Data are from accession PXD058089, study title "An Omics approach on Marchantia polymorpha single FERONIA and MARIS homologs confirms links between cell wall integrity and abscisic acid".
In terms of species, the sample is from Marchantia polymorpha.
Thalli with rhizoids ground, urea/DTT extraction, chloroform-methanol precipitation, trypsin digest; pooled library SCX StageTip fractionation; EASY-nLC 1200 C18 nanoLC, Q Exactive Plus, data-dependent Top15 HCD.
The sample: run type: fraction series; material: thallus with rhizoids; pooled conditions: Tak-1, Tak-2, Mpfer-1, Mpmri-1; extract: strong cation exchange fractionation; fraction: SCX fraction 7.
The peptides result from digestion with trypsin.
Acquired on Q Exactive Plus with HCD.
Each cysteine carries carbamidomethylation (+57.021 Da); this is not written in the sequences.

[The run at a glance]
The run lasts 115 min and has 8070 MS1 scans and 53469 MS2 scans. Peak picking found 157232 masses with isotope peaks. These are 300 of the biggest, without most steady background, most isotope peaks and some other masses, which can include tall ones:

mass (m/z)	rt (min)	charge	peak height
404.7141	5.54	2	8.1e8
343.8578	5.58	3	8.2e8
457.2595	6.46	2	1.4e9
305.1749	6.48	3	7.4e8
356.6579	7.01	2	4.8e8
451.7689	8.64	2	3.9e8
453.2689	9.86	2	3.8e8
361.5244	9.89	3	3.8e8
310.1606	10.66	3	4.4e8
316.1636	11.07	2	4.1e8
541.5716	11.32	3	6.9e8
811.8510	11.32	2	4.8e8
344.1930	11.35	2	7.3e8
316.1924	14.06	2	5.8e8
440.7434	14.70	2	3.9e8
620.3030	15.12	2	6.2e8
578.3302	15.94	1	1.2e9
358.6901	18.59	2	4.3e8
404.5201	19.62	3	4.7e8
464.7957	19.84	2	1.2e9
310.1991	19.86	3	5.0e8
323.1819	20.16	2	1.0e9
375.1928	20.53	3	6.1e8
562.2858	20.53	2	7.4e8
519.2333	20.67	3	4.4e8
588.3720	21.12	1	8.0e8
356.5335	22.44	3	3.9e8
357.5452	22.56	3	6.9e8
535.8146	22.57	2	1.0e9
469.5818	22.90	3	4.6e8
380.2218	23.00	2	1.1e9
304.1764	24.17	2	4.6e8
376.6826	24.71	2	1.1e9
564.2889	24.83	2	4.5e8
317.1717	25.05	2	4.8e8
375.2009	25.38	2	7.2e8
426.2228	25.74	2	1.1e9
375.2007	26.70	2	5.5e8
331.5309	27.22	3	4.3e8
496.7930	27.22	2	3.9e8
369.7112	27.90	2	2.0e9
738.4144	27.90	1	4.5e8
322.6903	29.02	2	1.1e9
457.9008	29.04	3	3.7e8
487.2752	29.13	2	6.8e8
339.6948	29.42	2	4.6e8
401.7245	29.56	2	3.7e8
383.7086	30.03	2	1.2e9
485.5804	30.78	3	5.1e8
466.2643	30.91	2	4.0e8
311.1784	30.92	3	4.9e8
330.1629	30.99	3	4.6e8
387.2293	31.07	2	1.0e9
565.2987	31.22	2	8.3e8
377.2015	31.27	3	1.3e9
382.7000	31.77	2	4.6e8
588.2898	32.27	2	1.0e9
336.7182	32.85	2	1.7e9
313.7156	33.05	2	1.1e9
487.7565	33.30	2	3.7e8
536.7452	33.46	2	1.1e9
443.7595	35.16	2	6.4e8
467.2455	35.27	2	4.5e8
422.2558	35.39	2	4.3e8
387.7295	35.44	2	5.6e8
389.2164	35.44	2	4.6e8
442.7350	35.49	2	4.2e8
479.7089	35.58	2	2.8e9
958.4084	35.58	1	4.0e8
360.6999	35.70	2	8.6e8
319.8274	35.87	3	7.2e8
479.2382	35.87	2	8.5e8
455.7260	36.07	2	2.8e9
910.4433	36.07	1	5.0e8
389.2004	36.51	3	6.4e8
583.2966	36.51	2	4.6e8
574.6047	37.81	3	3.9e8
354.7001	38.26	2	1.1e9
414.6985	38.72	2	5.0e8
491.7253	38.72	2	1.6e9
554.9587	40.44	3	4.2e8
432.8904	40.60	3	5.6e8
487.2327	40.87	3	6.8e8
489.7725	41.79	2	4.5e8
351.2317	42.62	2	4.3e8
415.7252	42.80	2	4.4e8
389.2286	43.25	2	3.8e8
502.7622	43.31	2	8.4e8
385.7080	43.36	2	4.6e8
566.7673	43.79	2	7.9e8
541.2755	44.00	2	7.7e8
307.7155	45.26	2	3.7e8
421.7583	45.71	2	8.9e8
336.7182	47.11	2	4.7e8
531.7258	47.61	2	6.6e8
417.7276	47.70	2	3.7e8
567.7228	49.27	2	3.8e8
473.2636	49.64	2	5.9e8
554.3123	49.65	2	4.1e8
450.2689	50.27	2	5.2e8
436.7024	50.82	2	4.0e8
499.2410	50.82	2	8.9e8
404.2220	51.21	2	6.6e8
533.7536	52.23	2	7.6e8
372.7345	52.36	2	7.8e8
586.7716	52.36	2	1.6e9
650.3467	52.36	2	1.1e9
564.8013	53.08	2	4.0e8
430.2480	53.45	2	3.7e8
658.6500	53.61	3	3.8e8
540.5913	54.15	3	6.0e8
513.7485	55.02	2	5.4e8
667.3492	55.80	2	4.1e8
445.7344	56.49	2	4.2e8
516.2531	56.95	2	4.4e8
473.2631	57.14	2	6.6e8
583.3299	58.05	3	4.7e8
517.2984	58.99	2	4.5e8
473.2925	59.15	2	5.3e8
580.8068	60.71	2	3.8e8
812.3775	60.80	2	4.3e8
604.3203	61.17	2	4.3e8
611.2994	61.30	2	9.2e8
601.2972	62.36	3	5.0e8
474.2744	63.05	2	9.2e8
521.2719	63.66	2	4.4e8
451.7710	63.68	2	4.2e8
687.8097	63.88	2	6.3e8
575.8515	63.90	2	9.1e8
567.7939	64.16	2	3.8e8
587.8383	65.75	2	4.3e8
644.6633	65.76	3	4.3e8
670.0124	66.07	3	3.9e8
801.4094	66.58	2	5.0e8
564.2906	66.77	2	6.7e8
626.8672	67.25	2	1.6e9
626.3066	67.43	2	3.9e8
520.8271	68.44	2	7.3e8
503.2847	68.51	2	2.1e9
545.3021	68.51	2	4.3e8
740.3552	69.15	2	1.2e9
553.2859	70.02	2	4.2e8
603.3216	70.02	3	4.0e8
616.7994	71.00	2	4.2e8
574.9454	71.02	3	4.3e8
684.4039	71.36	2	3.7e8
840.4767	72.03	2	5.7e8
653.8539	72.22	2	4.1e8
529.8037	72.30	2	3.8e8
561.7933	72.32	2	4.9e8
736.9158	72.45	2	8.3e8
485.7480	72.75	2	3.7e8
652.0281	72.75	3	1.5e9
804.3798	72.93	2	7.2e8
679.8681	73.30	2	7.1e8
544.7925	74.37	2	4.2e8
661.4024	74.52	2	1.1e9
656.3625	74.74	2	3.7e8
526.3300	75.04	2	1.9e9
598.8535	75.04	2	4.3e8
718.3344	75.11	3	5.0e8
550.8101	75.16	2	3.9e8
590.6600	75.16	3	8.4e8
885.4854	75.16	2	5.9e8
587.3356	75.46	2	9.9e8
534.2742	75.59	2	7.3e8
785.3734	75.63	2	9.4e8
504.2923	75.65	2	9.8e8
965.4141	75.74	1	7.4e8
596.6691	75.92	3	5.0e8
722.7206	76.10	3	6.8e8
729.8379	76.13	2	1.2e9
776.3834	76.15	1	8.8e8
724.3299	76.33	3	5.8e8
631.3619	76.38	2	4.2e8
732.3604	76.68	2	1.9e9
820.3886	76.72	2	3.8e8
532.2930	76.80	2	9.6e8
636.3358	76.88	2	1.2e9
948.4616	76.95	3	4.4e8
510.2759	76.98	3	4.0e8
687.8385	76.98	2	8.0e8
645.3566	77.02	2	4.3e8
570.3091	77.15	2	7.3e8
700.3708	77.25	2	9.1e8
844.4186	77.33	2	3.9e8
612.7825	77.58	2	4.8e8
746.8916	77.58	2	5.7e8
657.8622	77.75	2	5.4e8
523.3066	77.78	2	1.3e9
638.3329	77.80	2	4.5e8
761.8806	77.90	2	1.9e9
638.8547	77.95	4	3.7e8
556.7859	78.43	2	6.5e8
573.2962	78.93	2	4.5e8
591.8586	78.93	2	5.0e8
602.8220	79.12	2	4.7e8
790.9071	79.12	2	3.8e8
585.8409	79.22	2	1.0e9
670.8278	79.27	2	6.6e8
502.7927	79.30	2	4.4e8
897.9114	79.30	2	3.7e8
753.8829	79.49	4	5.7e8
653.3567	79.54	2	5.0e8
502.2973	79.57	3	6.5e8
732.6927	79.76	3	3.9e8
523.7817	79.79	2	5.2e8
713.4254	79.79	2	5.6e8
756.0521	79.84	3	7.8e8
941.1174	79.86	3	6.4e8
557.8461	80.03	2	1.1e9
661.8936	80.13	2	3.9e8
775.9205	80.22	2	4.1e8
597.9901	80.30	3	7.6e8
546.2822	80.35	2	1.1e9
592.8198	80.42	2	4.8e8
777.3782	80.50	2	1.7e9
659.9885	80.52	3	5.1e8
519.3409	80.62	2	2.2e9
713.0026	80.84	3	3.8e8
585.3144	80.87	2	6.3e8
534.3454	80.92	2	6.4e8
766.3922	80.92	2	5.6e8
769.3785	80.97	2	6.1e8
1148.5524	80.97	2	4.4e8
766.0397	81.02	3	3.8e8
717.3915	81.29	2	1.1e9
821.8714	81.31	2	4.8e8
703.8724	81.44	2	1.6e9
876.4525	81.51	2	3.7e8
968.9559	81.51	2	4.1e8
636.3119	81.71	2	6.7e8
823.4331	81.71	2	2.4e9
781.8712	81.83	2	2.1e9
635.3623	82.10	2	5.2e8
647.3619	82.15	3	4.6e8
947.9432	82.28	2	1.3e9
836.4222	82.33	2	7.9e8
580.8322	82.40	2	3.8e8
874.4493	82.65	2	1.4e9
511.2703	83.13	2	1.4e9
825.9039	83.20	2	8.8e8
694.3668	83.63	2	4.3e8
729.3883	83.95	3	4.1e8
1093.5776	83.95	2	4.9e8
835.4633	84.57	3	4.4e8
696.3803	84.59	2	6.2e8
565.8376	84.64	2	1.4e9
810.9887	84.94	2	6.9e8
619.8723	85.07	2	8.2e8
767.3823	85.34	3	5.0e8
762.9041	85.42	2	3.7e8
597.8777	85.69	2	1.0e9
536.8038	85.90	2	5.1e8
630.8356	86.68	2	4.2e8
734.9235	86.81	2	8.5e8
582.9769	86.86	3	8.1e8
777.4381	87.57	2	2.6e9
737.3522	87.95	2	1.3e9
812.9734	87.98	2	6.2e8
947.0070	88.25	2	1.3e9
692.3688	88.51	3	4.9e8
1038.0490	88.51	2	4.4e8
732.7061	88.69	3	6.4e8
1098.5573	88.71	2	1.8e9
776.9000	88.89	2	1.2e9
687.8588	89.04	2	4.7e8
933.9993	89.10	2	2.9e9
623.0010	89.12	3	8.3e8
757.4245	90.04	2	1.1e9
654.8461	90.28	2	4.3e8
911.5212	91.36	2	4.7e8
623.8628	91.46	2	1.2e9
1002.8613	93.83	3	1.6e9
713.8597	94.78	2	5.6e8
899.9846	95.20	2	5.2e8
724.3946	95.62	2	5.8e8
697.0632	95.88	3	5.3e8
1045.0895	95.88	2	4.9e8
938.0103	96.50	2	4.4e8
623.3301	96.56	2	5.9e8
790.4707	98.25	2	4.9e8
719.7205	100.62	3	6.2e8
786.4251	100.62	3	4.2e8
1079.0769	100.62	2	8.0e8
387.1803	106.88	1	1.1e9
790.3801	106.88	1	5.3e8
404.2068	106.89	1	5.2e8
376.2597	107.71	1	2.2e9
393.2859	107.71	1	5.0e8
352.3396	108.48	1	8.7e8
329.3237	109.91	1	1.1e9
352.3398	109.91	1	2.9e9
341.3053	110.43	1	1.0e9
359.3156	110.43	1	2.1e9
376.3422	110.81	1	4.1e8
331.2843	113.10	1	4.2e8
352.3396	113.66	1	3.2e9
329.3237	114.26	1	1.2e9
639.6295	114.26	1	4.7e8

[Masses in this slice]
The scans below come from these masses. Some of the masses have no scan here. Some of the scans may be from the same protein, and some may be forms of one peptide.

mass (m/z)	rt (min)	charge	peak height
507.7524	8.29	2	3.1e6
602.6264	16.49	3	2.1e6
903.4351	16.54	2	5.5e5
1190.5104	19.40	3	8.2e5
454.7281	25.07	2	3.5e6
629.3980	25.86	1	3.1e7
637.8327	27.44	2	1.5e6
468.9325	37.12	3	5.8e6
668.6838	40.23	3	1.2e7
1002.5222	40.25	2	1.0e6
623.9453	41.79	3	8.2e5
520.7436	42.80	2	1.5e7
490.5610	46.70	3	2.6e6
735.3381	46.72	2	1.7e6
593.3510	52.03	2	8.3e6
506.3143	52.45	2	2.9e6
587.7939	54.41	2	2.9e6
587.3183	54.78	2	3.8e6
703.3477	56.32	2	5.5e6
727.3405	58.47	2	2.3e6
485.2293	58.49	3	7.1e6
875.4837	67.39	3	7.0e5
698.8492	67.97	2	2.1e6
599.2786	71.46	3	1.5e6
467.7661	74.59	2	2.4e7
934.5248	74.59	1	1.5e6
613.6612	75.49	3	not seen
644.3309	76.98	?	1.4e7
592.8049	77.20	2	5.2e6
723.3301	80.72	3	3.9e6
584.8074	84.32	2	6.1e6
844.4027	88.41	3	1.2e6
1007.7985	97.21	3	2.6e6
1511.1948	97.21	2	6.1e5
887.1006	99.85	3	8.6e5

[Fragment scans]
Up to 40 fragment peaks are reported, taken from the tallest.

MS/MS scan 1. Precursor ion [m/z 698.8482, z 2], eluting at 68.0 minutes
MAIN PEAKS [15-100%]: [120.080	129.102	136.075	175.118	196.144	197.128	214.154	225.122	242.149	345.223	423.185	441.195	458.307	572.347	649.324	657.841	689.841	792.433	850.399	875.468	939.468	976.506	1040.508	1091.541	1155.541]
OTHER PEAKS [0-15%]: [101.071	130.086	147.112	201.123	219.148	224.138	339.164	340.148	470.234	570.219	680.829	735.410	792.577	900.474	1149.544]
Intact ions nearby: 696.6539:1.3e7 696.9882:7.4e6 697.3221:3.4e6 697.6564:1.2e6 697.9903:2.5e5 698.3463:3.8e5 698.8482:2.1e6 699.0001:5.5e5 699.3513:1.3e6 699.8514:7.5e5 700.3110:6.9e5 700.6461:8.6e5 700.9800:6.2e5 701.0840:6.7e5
Assigned peaks: 792.433: y7, 689.841: parent-18^2, 214.154: a2, 345.223: y3, 1155.541: y10, 1091.541: y10-64, 175.118: y1, 572.347: y5, 939.468: y8, 225.122: b2-17, 875.468: y8-64, 242.149: b2, 441.195: b4-17, 1040.508: y9, 136.075: imm. Y, 458.307: y4, 339.164: b3-18, 735.410: y6, 224.138: b2-18, 101.071: a1, 340.148: b3-17, 470.234: y8^2
Peptide: QLDTM[Oxidation]GYNIGIR (prob. 99%)
Source protein: Trafficking protein particle complex subunit (AXG93_2016s1000, A0A176VXS5)

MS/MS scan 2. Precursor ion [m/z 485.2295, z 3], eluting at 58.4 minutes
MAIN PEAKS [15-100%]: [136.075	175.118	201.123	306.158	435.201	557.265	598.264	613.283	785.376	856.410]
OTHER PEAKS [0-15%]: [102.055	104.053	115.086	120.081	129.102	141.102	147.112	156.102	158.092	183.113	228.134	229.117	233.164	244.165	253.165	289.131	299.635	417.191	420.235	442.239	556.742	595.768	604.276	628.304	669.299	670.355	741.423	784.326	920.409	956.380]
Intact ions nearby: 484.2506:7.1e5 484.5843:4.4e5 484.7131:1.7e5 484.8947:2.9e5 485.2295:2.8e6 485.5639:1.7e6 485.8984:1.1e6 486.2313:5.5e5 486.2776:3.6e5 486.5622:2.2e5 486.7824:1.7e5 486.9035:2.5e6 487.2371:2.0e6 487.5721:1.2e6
Assigned peaks: 613.283: y10^2, 201.123: a2, 136.075: imm. Y, 785.376: b7, 306.158: y2, 435.201: y3, 598.264: y4, 175.118: y1, 856.410: b8, 669.299: y5, 556.742: y9^2, 229.117: b2, 604.276: y10-18^2, 670.355: b6, 442.239: int LRGD, 158.092: y1-17, 289.131: y2-17, 956.380: y8, 299.635: y4^2, 417.191: y3-18, 784.326: y6, 104.053: imm. M, 102.055: imm. E
Peptide: DILRGDDAYEMR (prob. 99%)
Source protein: Trafficking protein particle complex subunit (AXG93_2016s1000, A0A176VXS5)

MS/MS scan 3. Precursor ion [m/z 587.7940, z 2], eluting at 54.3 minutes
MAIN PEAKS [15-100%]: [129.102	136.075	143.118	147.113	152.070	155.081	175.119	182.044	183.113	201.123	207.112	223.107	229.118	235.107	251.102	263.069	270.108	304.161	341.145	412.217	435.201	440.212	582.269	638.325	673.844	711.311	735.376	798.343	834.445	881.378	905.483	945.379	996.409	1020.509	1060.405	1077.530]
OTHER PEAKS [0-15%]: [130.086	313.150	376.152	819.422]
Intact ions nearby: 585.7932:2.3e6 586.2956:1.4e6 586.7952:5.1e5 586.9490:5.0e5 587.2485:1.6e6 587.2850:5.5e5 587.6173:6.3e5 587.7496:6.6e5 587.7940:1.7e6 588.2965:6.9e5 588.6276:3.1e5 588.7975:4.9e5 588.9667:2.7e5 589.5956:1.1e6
Assigned peaks: 735.376: y6, 341.145: b4, 270.108: b3, 175.119: y1, 1077.530: y10, 834.445: y7, 1020.509: y9, 155.081: b2, 304.161: y2, 905.483: y8, 412.217: a5, 440.212: b5, 313.150: a4
Peptide: PGDAVFANVER (prob. 99%)
Source protein: Trafficking protein particle complex subunit (AXG93_2016s1000, A0A176VXS5)

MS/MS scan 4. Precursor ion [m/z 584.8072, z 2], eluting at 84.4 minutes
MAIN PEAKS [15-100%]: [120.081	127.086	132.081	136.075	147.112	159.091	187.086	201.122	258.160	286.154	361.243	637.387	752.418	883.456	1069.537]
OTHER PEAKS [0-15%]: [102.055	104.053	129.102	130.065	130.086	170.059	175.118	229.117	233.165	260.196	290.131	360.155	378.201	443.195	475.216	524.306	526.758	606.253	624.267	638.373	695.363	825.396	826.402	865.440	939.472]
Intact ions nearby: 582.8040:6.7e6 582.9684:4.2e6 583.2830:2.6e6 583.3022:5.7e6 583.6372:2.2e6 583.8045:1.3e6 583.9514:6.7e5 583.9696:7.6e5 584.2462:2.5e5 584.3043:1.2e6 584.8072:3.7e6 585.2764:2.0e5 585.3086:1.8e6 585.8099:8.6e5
Assigned peaks: 883.456: y7, 258.160: a2, 286.154: b2, 752.418: y6, 159.091: imm. W, 1069.537: y8, 201.122: int DL-28, 637.387: y5, 136.075: imm. Y, 147.112: y1, 361.243: y3, 526.758: y8-17^2, 524.306: y4, 260.196: y2, 129.102: y1-18, 360.155: int MDL, 229.117: int DL, 130.086: y1-17, 104.053: imm. M, 378.201: int LYT, 865.440: y7-18
Peptide: VWMDLYTLK (prob. 99%)
Source protein: Aconitase/3-isopropylmalate dehydratase large subunit alpha/beta/alpha domain-containing protein (AXG93_1783s1150, A0A176VF13)

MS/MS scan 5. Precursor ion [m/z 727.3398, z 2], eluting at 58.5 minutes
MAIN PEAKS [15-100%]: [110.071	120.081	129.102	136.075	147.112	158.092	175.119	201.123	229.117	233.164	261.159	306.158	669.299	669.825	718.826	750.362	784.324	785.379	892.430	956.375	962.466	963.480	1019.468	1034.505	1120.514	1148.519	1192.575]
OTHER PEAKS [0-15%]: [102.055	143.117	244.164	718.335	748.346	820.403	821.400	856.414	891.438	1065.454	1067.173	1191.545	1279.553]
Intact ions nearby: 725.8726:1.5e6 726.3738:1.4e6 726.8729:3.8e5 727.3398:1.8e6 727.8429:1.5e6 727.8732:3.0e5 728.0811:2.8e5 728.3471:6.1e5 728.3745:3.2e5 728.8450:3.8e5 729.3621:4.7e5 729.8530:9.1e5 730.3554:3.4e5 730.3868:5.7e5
Same neutral mass as scan 2, at another charge and at about the same time. Recurring here: that scan's b2, b7, b8, y1, y2, y5, y6 and y8.
Assigned peaks: 306.158: y2, 669.825: y11^2, 1148.519: b10, 669.299: y5, 785.379: b7, 175.119: y1, 201.123: a2, 718.826: parent-17^2, 956.375: y8, 136.075: imm. Y, 784.324: y6, 1019.468: b9, 158.092: y1-17, 229.117: b2, 856.414: b8, 102.055: imm. E, 718.335: parent-18^2, 1279.553: b11
Peptide: DILRGDDAYEMR (prob. 99%)
Source protein: Trafficking protein particle complex subunit (AXG93_2016s1000, A0A176VXS5)

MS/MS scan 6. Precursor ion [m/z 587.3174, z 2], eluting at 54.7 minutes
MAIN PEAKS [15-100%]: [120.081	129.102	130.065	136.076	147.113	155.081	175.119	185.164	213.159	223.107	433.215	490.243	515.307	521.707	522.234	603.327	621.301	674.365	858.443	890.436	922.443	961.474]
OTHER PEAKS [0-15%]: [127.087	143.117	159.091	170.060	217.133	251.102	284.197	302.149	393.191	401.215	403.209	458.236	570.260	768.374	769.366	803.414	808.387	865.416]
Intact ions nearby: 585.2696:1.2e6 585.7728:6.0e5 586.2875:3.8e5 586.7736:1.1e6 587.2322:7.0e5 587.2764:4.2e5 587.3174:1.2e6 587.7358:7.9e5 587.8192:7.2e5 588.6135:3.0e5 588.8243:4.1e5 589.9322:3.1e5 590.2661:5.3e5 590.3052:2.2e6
Assigned peaks: 961.474: y9, 185.164: a2, 213.159: b2, 890.436: y8, 674.365: y6, 490.243: y4, 175.119: y1, 603.327: y5, 403.209: y3, 803.414: y7, 284.197: b3
Peptide: VIASEAISPMR (prob. 99%)
Source protein: Translation factor GUF1 homolog, chloroplastic (Mp_7g18810, A0AAF6C177)

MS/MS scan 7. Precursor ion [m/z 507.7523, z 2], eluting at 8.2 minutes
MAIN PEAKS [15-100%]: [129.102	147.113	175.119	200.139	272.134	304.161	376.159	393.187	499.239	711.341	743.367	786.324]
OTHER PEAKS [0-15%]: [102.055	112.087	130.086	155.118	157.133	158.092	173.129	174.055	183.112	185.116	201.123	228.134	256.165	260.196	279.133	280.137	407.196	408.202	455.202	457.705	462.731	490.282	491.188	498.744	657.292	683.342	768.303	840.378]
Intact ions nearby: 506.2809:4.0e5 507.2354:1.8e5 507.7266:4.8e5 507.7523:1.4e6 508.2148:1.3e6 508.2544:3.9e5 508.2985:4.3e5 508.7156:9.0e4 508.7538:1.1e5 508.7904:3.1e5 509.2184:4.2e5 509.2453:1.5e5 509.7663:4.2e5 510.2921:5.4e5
Assigned peaks: 175.119: y1, 743.367: y7, 272.134: b2, 499.239: parent-17^2, 304.161: y2, 711.341: b7, 840.378: b8, 498.744: parent-18^2, 112.087: imm. R-17, 683.342: a7, 102.055: imm. E, 158.092: y1-17
Peptide: RDPVGGEER (prob. 90%)
Source protein: Btz domain-containing protein (AXG93_4225s1220, A0A176WRT0)

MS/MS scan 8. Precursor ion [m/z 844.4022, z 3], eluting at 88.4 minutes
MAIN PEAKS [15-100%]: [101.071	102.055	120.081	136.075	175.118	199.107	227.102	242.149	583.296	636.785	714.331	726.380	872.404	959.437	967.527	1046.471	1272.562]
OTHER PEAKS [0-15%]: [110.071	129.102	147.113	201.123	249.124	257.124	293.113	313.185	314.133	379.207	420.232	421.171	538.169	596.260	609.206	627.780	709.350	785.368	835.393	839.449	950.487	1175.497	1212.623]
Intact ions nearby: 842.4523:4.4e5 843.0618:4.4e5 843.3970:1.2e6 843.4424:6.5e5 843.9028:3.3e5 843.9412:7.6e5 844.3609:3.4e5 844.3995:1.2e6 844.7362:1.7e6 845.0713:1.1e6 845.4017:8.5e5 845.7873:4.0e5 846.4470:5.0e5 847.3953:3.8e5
Assigned peaks: 1272.562: y12, 136.075: imm. Y, 636.785: y12^2, 242.149: b2, 1046.471: y10, 583.296: y5, 227.102: int EP, 120.081: imm. F, 199.107: int EP-28, 102.055: imm. E, 101.071: imm. Q, 872.404: y8, 175.118: y1, 726.380: b7, 714.331: y6, 959.437: y9, 785.368: y7, 314.133: int PES, 293.113: int YE, 627.780: y12-18^2, 709.350: b7-17, 379.207: y3, 313.185: int ALQ, 950.487: b9-17, 421.171: int QYE
Peptide: LQLNDAALQYEPESSSAMGFGFR (prob. 99%)
Source protein: Translation factor GUF1 homolog, chloroplastic (Mp_7g18810, A0AAF6C177)

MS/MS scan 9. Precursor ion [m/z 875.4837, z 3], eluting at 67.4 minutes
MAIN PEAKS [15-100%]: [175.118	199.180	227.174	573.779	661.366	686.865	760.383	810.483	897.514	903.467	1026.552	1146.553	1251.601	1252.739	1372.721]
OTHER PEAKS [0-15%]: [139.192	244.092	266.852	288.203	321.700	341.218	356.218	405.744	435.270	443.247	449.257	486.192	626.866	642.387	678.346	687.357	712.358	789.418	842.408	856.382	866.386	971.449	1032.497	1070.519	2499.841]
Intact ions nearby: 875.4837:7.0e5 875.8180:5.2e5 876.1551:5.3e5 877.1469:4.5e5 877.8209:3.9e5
Assigned peaks: -
Peptide: unassigned

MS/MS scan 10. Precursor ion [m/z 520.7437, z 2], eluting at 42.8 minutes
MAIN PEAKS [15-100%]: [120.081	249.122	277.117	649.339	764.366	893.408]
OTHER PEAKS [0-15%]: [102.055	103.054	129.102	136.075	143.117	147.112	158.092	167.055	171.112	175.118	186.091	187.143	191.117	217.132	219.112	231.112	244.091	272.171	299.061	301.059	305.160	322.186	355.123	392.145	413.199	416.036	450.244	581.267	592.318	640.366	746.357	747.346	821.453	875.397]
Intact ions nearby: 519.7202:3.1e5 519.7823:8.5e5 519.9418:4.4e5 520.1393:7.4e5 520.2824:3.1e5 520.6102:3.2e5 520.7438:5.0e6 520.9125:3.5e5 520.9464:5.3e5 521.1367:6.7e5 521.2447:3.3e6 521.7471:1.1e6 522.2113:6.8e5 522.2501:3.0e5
Assigned peaks: 120.081: imm. F, 764.366: y7, 249.122: a2, 649.339: y6, 277.117: b2, 893.408: y8, 175.118: y1, 102.055: imm. E, 450.244: y3, 875.397: y8-18, 592.318: y5, 322.186: y2, 392.145: b3, 244.091: int DGA, 746.357: y7-18, 747.346: y7-17, 305.160: y2-17, 158.092: y1-17
Peptide: FEDGAAQFR (prob. 99%)
Source protein: Uncharacterized protein (AXG93_638s1510, A0A176W6D0)

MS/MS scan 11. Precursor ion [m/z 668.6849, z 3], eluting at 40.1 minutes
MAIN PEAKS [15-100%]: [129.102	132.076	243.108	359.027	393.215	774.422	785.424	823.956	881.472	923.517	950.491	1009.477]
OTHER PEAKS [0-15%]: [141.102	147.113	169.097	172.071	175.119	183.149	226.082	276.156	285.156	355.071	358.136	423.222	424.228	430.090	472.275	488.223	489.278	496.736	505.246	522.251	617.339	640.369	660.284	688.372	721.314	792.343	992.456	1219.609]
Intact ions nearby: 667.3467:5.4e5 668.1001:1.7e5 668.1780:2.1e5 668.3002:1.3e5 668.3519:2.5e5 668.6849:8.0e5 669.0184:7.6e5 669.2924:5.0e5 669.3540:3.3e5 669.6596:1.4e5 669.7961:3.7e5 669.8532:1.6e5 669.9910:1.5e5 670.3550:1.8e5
Assigned peaks: 785.424: y7, 881.472: y17^2, 393.215: y7^2, 823.956: y16^2, 243.108: b2, 774.422: y15^2, 1009.477: b10, 688.372: y6, 226.082: b2-17, 617.339: y5, 992.456: b10-17, 1219.609: b12, 175.119: y1, 496.736: b10-17^2, 505.246: b10^2, 489.278: y4, 358.136: b3, 141.102: int PA-28, 169.097: int PA
Peptide: NQDVNRPAGGPIPAQQSVR (prob. 99%)
Source protein: Btz domain-containing protein (AXG93_4225s1220, A0A176WRT0)
Probably co-isolated: GNIKPSVPAPVEK/2 at m/z 668.39, with 147.113: y1, 172.071: b2, 276.156: y2, 285.156: b3, 472.275: y4, 640.369: y6, 923.517: y9

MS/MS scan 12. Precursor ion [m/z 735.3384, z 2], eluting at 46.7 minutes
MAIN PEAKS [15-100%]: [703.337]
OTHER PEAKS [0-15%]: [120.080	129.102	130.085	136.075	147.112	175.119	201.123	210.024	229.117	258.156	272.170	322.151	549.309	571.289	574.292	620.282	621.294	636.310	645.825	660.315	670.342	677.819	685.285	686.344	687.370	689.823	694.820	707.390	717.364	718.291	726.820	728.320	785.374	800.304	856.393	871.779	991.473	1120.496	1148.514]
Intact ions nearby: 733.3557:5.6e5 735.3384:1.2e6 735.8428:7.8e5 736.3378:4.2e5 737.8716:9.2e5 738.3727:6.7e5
Against scan 2, the neutral mass is about 16.00 Da heavier. Shared peaks include that scan's b2, b6, b7 and y1. Shifted by that mass: that scan's y2 to 322.151, y5 to 685.285, y6 to 800.304.
Assigned peaks: 703.337: parent-64^2, 785.374: b7, 645.825: y11-64^2, 1148.514: b10, 258.156: y2-64, 175.119: y1, 621.294: y5-64, 677.819: y11^2, 322.151: y2, 685.285: y5, 726.820: parent-17^2, 201.123: a2, 136.075: imm. Y, 670.342: b6, 229.117: b2, 800.304: y6
Peptide: DILRGDDAYEM[Oxidation]R (prob. 99%)
Source protein: Trafficking protein particle complex subunit (AXG93_2016s1000, A0A176VXS5)

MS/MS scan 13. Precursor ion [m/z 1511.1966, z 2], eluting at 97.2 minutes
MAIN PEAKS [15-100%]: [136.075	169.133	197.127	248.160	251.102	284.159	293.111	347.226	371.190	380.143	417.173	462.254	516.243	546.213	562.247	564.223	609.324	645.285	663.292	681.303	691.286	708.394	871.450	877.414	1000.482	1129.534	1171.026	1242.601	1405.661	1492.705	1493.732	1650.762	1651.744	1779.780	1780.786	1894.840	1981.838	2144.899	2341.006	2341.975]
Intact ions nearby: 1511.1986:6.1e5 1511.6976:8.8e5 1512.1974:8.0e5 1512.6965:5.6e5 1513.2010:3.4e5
Assigned peaks: 609.324: y5, 1492.705: y12, 663.292: b6-18, 1129.534: y9, 1171.026: y20^2, 708.394: y6, 462.254: y4, 248.160: y2, 284.159: b3-18, 1242.601: y10, 1981.838: y17, 1650.762: y14, 562.247: int PVYSD, 871.450: y7, 380.143: int SYE, 1405.661: y11, 1000.482: y8, 681.303: b6, 877.414: b8, 169.133: int PV-28, 371.190: b4-18, 1780.786: b16 13C, 2144.899: y18, 251.102: int SY, 1894.840: y16, 293.111: int YE, 136.075: imm. Y, 691.286: int PVYSDE, 197.127: int PV, 347.226: y3, 1779.780: b16
Peptide: TTVSYEPVYSDESASYIEEYVFDVTK (prob. 99%)
Source protein: Aconitase/3-isopropylmalate dehydratase large subunit alpha/beta/alpha domain-containing protein (AXG93_1783s1150, A0A176VF13)

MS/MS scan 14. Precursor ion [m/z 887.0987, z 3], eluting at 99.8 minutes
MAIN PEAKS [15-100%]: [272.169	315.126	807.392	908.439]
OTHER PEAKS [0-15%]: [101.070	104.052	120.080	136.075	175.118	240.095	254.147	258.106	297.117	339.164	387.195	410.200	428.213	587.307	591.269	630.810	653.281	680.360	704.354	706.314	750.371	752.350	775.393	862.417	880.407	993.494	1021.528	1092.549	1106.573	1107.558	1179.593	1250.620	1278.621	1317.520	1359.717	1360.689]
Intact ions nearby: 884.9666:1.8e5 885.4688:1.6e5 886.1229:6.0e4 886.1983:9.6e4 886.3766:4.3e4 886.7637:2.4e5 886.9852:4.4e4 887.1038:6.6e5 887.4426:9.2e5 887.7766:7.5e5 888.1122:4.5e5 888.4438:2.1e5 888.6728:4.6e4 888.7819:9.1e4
Assigned peaks: 272.169: y2, 807.392: y7, 908.439: y8, 315.126: b3, 1021.528: y9, 775.393: b7, 297.117: b3-18, 104.052: imm. M, 175.118: y1, 428.213: b4, 1179.593: y11, 591.269: b5, 136.075: imm. Y, 750.371: y6, 101.070: imm. Q, 1278.621: b12, 704.354: b6, 862.417: b8, 120.080: imm. F, 1092.549: y10, 410.200: b4-18, 587.307: y5, 387.195: y3, 1250.620: y12
Peptide: EGQIYLASPFTAMASALTGYVTDPR (prob. 90%)
Source protein: Aconitase/3-isopropylmalate dehydratase large subunit alpha/beta/alpha domain-containing protein (AXG93_1783s1150, A0A176VF13)

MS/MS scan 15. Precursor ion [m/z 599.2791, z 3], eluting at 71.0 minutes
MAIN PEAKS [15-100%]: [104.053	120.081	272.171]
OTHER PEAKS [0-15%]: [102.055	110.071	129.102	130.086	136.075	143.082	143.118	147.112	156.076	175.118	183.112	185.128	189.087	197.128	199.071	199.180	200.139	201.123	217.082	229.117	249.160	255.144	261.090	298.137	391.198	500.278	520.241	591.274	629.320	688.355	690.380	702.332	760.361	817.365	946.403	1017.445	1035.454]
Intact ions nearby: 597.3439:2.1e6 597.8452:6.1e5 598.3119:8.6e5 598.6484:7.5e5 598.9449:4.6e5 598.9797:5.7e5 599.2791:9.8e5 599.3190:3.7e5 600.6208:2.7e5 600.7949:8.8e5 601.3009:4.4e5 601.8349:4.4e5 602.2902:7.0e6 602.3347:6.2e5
Assigned peaks: 272.171: y2, 120.081: imm. F, 104.053: imm. M, 175.118: y1, 102.055: a1, 629.320: y5, 261.090: int ME, 817.365: b7-18, 201.123: int VE-28, 500.278: y4, 946.403: b8-18, 760.361: y6, 229.117: int VE, 255.144: y2-17, 1035.454: b9, 520.241: int EKFD, 217.082: b2, 391.198: int KFD, 199.071: b2-18, 298.137: b3-18, 1017.445: b9-18, 189.087: a2, 702.332: b6-18
Peptide: ESVEKFDEAMELDPR picked at isotope +1 (prob. 90%)
Source protein: Uncharacterized protein (AXG93_638s1510, A0A176W6D0)

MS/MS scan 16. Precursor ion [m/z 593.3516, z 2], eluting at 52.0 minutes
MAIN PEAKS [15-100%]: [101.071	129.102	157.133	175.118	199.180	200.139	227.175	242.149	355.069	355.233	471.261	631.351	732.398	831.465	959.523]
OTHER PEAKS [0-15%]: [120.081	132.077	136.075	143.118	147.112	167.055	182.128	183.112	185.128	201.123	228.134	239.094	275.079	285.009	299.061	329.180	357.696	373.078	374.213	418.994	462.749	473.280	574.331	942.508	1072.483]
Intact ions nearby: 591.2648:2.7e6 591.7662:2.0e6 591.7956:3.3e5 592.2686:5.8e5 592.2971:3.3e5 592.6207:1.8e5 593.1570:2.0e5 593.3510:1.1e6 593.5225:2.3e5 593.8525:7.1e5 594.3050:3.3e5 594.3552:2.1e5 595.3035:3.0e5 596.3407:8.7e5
Assigned peaks: 732.398: y7, 831.465: y8, 631.351: y6, 199.180: a2, 101.071: imm. Q, 355.233: b3, 471.261: y9-18^2, 959.523: y9, 227.175: b2, 175.118: y1, 242.149: int LQ, 200.139: int QV-28, 228.134: int QV, 201.123: int VT, 473.280: y4, 183.112: int VT-18, 374.213: y3, 574.331: y5, 329.180: int QVT, 357.696: y7-18^2
Peptide: LLQVTGTVQAR (prob. 99%)
Source protein: Translation factor GUF1 homolog, chloroplastic (Mp_7g18810, A0AAF6C177)

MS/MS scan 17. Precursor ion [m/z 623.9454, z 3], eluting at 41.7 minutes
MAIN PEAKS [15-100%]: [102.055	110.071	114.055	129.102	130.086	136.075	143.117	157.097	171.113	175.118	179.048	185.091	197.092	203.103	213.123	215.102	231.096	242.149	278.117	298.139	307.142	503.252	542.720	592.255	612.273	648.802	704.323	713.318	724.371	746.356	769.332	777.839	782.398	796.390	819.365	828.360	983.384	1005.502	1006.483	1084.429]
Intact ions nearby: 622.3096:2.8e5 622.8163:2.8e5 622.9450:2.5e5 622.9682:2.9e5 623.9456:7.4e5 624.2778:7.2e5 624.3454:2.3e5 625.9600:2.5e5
Assigned peaks: 129.102: y1-18, 777.839: y13^2, 828.360: y14^2, 713.318: y12^2, 648.802: y11^2, 592.255: y10^2, 110.071: imm. H, 1006.483: b9-18, 114.055: b1, 130.086: y1-17, 704.323: y12-18^2, 1084.429: y9, 542.720: y9^2, 215.102: b2, 231.096: int TE, 307.142: y2, 298.139: b3-18, 203.103: int TT, 819.365: y14-18^2, 185.091: int TT-18, 983.384: y8, 769.332: y13-17^2, 197.092: b2-18, 102.055: imm. E
Peptide: [Acetyl]-ATTEELVTHQGGCHCK (prob. 99%)
Source protein: CENP-V/GFA domain-containing protein (Mp_5g01420, A0AAF6BDS9)

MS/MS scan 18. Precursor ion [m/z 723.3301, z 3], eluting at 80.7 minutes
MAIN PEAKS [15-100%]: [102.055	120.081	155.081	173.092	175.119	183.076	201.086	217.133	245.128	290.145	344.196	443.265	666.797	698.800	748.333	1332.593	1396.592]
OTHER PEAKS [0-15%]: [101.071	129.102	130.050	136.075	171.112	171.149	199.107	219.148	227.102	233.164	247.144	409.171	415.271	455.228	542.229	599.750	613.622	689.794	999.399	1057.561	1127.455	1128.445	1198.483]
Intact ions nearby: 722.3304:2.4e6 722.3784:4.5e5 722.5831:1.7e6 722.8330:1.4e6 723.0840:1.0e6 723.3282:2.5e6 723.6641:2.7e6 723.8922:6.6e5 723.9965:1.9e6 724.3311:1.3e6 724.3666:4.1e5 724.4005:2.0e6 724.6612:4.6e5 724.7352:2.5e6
Assigned peaks: 698.800: y12^2, 344.196: int PFV, 245.128: int PF, 1396.592: y12, 217.133: int PF-28, 201.086: b2, 183.076: b2-18, 102.055: a1, 120.081: imm. F, 748.333: y13^2, 666.797: y12-64^2, 173.092: a2, 443.265: int PFVV, 175.119: y1, 290.145: y2, 1332.593: y12-64, 136.075: imm. Y, 1127.455: y9, 227.102: int EP, 999.399: y7, 199.107: int PT, 219.148: int FV-28, 599.750: y10^2, 1198.483: y10, 247.144: int FV, 171.112: int PT-28, 689.794: y12-18^2, 613.622: y16^3, 542.229: y4, 409.171: b4-18
Peptide: EAEPFVVPTAGAFYM[Oxidation]HDDR (prob. 99%)
Source protein: Btz domain-containing protein (AXG93_4225s1220, A0A176WRT0)

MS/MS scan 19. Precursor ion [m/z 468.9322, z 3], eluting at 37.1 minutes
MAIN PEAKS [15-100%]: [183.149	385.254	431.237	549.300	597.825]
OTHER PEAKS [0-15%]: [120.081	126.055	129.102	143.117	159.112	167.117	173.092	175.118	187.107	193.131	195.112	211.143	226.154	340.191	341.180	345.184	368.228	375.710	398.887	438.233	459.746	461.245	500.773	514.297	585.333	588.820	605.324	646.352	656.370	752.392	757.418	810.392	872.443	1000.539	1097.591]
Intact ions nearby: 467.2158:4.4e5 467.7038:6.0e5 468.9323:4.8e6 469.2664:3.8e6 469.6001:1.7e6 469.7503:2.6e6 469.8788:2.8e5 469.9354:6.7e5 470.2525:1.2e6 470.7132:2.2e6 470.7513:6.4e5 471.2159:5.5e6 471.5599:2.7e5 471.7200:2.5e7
Assigned peaks: 597.825: y11^2, 549.300: y10^2, 385.254: y3, 431.237: y12^3, 183.149: a2, 585.333: y5, 646.352: y12^2, 872.443: y8, 175.118: y1, 211.143: b2, 1097.591: y10, 514.297: y4, 757.418: y7, 656.370: y6, 226.154: int PK, 588.820: y11-18^2, 193.131: y3^2, 500.773: y9^2, 195.112: int PP, 398.887: y11^3, 1000.539: y9, 438.233: int PPKD, 173.092: int TA, 368.228: y3-17, 341.180: int PKD, 167.117: int PP-28
Peptide: IPPPKDTAAEPLR (prob. 99%)
Source protein: Translation factor GUF1 homolog, chloroplastic (Mp_7g18810, A0AAF6C177)

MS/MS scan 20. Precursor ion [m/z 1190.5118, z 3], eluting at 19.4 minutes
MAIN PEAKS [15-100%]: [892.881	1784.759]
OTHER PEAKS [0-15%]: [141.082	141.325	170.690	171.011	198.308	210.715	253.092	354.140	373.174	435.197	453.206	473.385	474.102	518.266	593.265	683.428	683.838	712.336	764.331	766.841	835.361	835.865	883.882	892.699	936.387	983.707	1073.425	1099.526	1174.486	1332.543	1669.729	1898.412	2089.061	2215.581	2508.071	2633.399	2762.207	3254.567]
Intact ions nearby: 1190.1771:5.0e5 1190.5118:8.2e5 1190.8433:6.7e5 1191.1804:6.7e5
Assigned peaks: -
Peptide: unassigned

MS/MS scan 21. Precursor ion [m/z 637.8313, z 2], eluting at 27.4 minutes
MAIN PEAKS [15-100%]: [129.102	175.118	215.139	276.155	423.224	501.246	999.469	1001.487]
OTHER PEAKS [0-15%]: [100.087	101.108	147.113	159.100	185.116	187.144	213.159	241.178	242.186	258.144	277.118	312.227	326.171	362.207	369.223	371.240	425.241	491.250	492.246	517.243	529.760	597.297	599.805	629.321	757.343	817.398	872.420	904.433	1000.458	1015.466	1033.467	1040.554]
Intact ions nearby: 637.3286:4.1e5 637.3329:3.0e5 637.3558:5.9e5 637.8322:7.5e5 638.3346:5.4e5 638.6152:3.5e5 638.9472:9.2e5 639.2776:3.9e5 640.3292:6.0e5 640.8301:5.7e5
Assigned peaks: -
Peptide: unknown

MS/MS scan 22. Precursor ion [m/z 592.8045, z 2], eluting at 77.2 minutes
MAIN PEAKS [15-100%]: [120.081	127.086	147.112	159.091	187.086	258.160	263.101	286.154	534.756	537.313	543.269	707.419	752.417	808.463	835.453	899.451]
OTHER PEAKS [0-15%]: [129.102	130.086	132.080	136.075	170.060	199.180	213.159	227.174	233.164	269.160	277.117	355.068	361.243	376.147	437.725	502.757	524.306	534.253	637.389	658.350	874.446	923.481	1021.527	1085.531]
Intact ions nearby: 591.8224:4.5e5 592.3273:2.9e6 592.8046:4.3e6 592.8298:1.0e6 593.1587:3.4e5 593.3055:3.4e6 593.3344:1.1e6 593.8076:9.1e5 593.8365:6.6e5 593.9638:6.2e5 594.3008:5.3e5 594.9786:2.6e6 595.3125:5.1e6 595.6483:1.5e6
Compared with scan 4, this peptide measures about 15.99 Da heavier. Recurring here: that scan's b2, y1, y3, y4, y5 and y6. Moved by the same mass: that scan's y7 to 899.451, y8 to 1085.531.
Assigned peaks: 899.451: y7, 835.453: y7-64, 258.160: a2, 752.417: y6, 534.756: y8-17^2, 159.091: imm. W, 286.154: b2, 147.112: y1, 543.269: y8^2, 361.243: y3, 136.075: imm. Y, 637.389: y5, 129.102: y1-18, 1085.531: y8, 524.306: y4, 1021.527: y8-64, 130.086: y1-17
Peptide: VWM[Oxidation]DLYTLK (prob. 99%)
Source protein: Aconitase/3-isopropylmalate dehydratase large subunit alpha/beta/alpha domain-containing protein (AXG93_1783s1150, A0A176VF13)
Probably co-isolated: FDLTGIPPAPR/2 at m/z 592.33, with 263.101: b2, 534.253: b5, 537.313: y5, 707.419: y7, 808.463: y8

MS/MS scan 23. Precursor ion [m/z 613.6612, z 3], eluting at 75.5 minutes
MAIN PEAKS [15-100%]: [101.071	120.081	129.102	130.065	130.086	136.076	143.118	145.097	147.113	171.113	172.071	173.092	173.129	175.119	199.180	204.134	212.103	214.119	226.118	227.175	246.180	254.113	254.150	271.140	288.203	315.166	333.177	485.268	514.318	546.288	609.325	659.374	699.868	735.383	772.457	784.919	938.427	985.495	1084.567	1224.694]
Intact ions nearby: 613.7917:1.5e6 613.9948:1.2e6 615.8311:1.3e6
Assigned peaks: 129.102: y1-18, 271.140: b3, 172.071: b2, 120.081: imm. F, 985.495: y8, 784.919: y14^2, 204.134: y2, 735.383: y13^2, 147.113: y1, 136.076: imm. Y, 1084.567: y9, 315.166: y3-18, 143.118: int VA-28, 171.113: int VA, 699.868: y12^2, 333.177: y3, 254.113: b3-17, 101.071: imm. Q, 130.086: y1-17, 609.325: y5
Peptide: NGVVAADKVTFQYLEGK (prob. 99%)
Source protein: Aconitase/3-isopropylmalate dehydratase large subunit alpha/beta/alpha domain-containing protein (AXG93_1783s1150, A0A176VF13)

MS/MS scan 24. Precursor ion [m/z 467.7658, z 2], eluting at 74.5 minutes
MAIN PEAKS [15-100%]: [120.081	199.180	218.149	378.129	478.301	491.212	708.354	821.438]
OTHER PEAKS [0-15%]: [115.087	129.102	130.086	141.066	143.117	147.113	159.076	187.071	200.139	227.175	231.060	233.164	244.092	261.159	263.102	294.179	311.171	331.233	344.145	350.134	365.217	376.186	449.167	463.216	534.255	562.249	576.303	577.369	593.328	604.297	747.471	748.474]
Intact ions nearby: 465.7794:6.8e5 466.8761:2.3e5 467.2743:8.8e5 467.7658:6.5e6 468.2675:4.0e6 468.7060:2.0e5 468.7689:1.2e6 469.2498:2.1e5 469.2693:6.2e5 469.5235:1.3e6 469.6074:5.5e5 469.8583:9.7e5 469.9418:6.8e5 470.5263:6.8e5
Assigned peaks: 199.180: a2, 708.354: y6, 378.129: int DDF, 821.438: y7, 218.149: y2, 120.081: imm. F, 478.301: y4, 491.212: int IDDF, 593.328: y5, 227.175: b2, 331.233: y3, 147.113: y1, 129.102: y1-18, 130.086: y1-17, 376.186: int DFL, 261.159: int FL, 344.145: int IDD, 200.139: y2-18, 263.102: int DF, 231.060: int DD, 233.164: int FL-28, 604.297: b5, 576.303: y5-17
Peptide: LIDDFLAK (prob. 99%)
Source protein: Trafficking protein particle complex subunit (AXG93_2016s1000, A0A176VXS5)
Probably co-isolated: ADGIVLAFK/2 at m/z 467.27, with 187.071: b2, 244.092: b3, 294.179: y2, 365.217: y3, 577.369: y5, 747.471: y7

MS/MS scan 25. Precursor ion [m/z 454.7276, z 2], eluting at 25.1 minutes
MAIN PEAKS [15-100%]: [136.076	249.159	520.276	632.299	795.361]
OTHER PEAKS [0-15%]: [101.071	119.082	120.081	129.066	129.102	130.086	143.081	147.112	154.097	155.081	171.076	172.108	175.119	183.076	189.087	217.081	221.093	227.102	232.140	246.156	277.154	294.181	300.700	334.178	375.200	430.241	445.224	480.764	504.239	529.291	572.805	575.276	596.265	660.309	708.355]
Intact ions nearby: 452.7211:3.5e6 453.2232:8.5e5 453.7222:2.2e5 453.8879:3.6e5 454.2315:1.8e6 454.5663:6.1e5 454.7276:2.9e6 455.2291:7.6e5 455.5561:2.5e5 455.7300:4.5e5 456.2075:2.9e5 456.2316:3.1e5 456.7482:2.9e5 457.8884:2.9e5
Assigned peaks: 632.299: y6, 136.076: imm. Y, 249.159: a2, 795.361: y7, 246.156: y2, 175.119: y1, 277.154: b2, 575.276: y5, 504.239: y4, 129.066: int GA, 375.200: y3, 101.071: int GA-28, 334.178: b3, 221.093: int YG
Peptide: LYGAEEAR (prob. 99%)
Source protein: Uncharacterized protein (AXG93_638s1510, A0A176W6D0)

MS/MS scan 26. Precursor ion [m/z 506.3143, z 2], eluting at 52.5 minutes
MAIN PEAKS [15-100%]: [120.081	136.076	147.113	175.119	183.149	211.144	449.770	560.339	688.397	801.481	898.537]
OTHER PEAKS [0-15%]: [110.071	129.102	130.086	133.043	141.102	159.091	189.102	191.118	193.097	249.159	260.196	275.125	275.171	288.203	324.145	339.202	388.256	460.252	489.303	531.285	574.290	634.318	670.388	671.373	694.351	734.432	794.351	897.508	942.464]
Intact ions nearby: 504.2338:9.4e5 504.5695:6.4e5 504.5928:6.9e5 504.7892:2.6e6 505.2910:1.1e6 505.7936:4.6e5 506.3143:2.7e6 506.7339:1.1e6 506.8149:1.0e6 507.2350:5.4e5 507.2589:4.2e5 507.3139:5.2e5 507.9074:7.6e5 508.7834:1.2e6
Assigned peaks: 449.770: y9^2, 183.149: a2, 688.397: y7, 211.144: b2, 801.481: y8, 898.537: y9, 560.339: y6, 147.113: y1, 129.102: y1-18, 671.373: y7-17, 339.202: int PIQ, 130.086: y1-17, 275.171: y3, 489.303: y5, 670.388: y7-18, 388.256: y4
Peptide: IPIQATIGAK (prob. 99%)
Source protein: Translation factor GUF1 homolog, chloroplastic (Mp_7g18810, A0AAF6C177)

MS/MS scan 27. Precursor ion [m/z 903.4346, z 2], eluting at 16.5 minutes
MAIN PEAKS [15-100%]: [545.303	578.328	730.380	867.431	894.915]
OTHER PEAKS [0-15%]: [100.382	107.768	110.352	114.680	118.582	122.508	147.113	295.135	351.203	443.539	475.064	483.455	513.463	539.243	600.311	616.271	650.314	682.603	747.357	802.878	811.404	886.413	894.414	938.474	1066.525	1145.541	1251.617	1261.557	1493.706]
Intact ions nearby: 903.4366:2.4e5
Assigned peaks: 545.303: y5, 894.915: parent-17^2, 730.380: y7, 867.431: y8, 1251.617: y12, 1261.557: b12, 1066.525: y10, 894.414: parent-18^2, 938.474: y9, 747.357: y14^2, 802.878: y15-17^2, 811.404: y15^2, 1493.706: y14, 295.135: b3-18
Peptide: SPQNQGQQAHGQPSVSR (prob. 99%)
Source protein: Btz domain-containing protein (AXG93_4225s1220, A0A176WRT0)

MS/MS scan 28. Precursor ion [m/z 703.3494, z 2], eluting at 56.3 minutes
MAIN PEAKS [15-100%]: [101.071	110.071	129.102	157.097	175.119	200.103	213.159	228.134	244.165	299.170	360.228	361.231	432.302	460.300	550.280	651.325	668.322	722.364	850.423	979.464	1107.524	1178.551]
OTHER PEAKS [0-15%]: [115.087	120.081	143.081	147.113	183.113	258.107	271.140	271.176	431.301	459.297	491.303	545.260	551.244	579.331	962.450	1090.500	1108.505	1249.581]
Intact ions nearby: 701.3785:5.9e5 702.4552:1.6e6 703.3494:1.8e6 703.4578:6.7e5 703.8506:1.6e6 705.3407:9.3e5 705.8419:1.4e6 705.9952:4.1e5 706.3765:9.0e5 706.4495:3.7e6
Assigned peaks: 550.280: y4, 979.464: y8, 850.423: y7, 228.134: b3, 129.102: a2, 722.364: y6, 1107.524: y9, 157.097: b2, 651.325: y5, 175.119: y1, 299.170: b4, 1178.551: y10, 101.071: imm. Q, 200.103: int AQ, 545.260: y9-18^2, 120.081: imm. F, 271.176: a4, 271.140: int AAQ, 1090.500: y9-17, 143.081: int AA, 258.107: int QE, 115.087: int AA-28
Peptide: GVAAQEQATPFMR (prob. 99%)
Source protein: Btz domain-containing protein (AXG93_4225s1220, A0A176WRT0)

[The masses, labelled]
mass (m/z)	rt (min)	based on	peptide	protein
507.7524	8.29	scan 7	RDPVGGEER	Btz domain-containing protein (A0A176WRT0)
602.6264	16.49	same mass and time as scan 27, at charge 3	SPQNQGQQAHGQPSVSR	Btz domain-containing protein (A0A176WRT0)
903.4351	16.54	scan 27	SPQNQGQQAHGQPSVSR	Btz domain-containing protein (A0A176WRT0)
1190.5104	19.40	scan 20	unknown	-
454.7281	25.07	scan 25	LYGAEEAR	Uncharacterized protein (A0A176W6D0)
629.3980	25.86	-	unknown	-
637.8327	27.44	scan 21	unknown	-
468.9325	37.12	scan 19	IPPPKDTAAEPLR	Translation factor GUF1 homolog, chloroplastic (A0AAF6C177)
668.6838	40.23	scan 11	NQDVNRPAGGPIPAQQSVR	Btz domain-containing protein (A0A176WRT0)
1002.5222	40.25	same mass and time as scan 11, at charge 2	NQDVNRPAGGPIPAQQSVR	Btz domain-containing protein (A0A176WRT0)
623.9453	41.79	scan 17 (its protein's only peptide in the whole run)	[Acetyl]-ATTEELVTHQGGCHCK	CENP-V/GFA domain-containing protein (A0AAF6BDS9) (rests on one peptide)
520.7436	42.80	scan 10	FEDGAAQFR	Uncharacterized protein (A0A176W6D0)
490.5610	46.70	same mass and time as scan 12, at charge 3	DILRGDDAYEM[Oxidation]R	Trafficking protein particle complex subunit (A0A176VXS5)
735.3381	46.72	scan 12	DILRGDDAYEM[Oxidation]R	Trafficking protein particle complex subunit (A0A176VXS5)
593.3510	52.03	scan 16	LLQVTGTVQAR	Translation factor GUF1 homolog, chloroplastic (A0AAF6C177)
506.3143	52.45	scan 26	IPIQATIGAK	Translation factor GUF1 homolog, chloroplastic (A0AAF6C177)
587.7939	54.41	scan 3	PGDAVFANVER	Trafficking protein particle complex subunit (A0A176VXS5)
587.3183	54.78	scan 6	VIASEAISPMR	Translation factor GUF1 homolog, chloroplastic (A0AAF6C177)
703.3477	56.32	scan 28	GVAAQEQATPFMR	Btz domain-containing protein (A0A176WRT0)
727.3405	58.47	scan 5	DILRGDDAYEMR	Trafficking protein particle complex subunit (A0A176VXS5)
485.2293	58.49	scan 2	DILRGDDAYEMR	Trafficking protein particle complex subunit (A0A176VXS5)
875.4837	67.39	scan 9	unknown	-
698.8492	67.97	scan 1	QLDTM[Oxidation]GYNIGIR	Trafficking protein particle complex subunit (A0A176VXS5)
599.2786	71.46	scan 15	ESVEKFDEAMELDPR picked at isotope +1	Uncharacterized protein (A0A176W6D0)
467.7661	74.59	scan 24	LIDDFLAK	Trafficking protein particle complex subunit (A0A176VXS5)
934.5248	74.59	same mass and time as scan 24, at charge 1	LIDDFLAK	Trafficking protein particle complex subunit (A0A176VXS5)
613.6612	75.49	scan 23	NGVVAADKVTFQYLEGK	Aconitase/3-isopropylmalate dehydratase large subunit alpha/beta/alpha domain-containing protein (A0A176VF13)
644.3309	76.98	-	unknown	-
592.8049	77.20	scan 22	VWM[Oxidation]DLYTLK	Aconitase/3-isopropylmalate dehydratase large subunit alpha/beta/alpha domain-containing protein (A0A176VF13)
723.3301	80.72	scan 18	EAEPFVVPTAGAFYM[Oxidation]HDDR	Btz domain-containing protein (A0A176WRT0)
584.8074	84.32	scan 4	VWMDLYTLK	Aconitase/3-isopropylmalate dehydratase large subunit alpha/beta/alpha domain-containing protein (A0A176VF13)
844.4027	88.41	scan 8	LQLNDAALQYEPESSSAMGFGFR	Translation factor GUF1 homolog, chloroplastic (A0AAF6C177)
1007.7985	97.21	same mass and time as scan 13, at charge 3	TTVSYEPVYSDESASYIEEYVFDVTK	Aconitase/3-isopropylmalate dehydratase large subunit alpha/beta/alpha domain-containing protein (A0A176VF13)
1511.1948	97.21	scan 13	TTVSYEPVYSDESASYIEEYVFDVTK	Aconitase/3-isopropylmalate dehydratase large subunit alpha/beta/alpha domain-containing protein (A0A176VF13)
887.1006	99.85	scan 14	EGQIYLASPFTAMASALTGYVTDPR	Aconitase/3-isopropylmalate dehydratase large subunit alpha/beta/alpha domain-containing protein (A0A176VF13)

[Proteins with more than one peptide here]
- Scans 1, 2, 3, 5, 12 and 24: 4 peptides of Trafficking protein particle complex subunit (AXG93_2016s1000, A0A176VXS5). These scans cover residues 7-17, 47-66 and 157-168 of its 185 residues.
- Scans 4, 13, 14, 22 and 23: 4 peptides of Aconitase/3-isopropylmalate dehydratase large subunit alpha/beta/alpha domain-containing protein (AXG93_1783s1150, A0A176VF13). These scans cover residues 306-348, 416-424 and 485-509 of its 512 residues.
- Scans 6, 8, 16, 19 and 26: 5 peptides of Translation factor GUF1 homolog, chloroplastic (Mp_7g18810, A0AAF6C177). These scans cover residues 149-159, 305-317, 442-464 and 652-672 of its 725 residues.
- Scans 7, 11, 18, 27 and 28: 5 peptides of Btz domain-containing protein (AXG93_4225s1220, A0A176WRT0). These scans cover residues 49-57, 183-201 and 691-739 of its 1176 residues.
- Scans 10, 15 and 25: 3 peptides of Uncharacterized protein (AXG93_638s1510, A0A176W6D0). These scans cover residues 123-137, 155-163 and 186-193 of its 296 residues.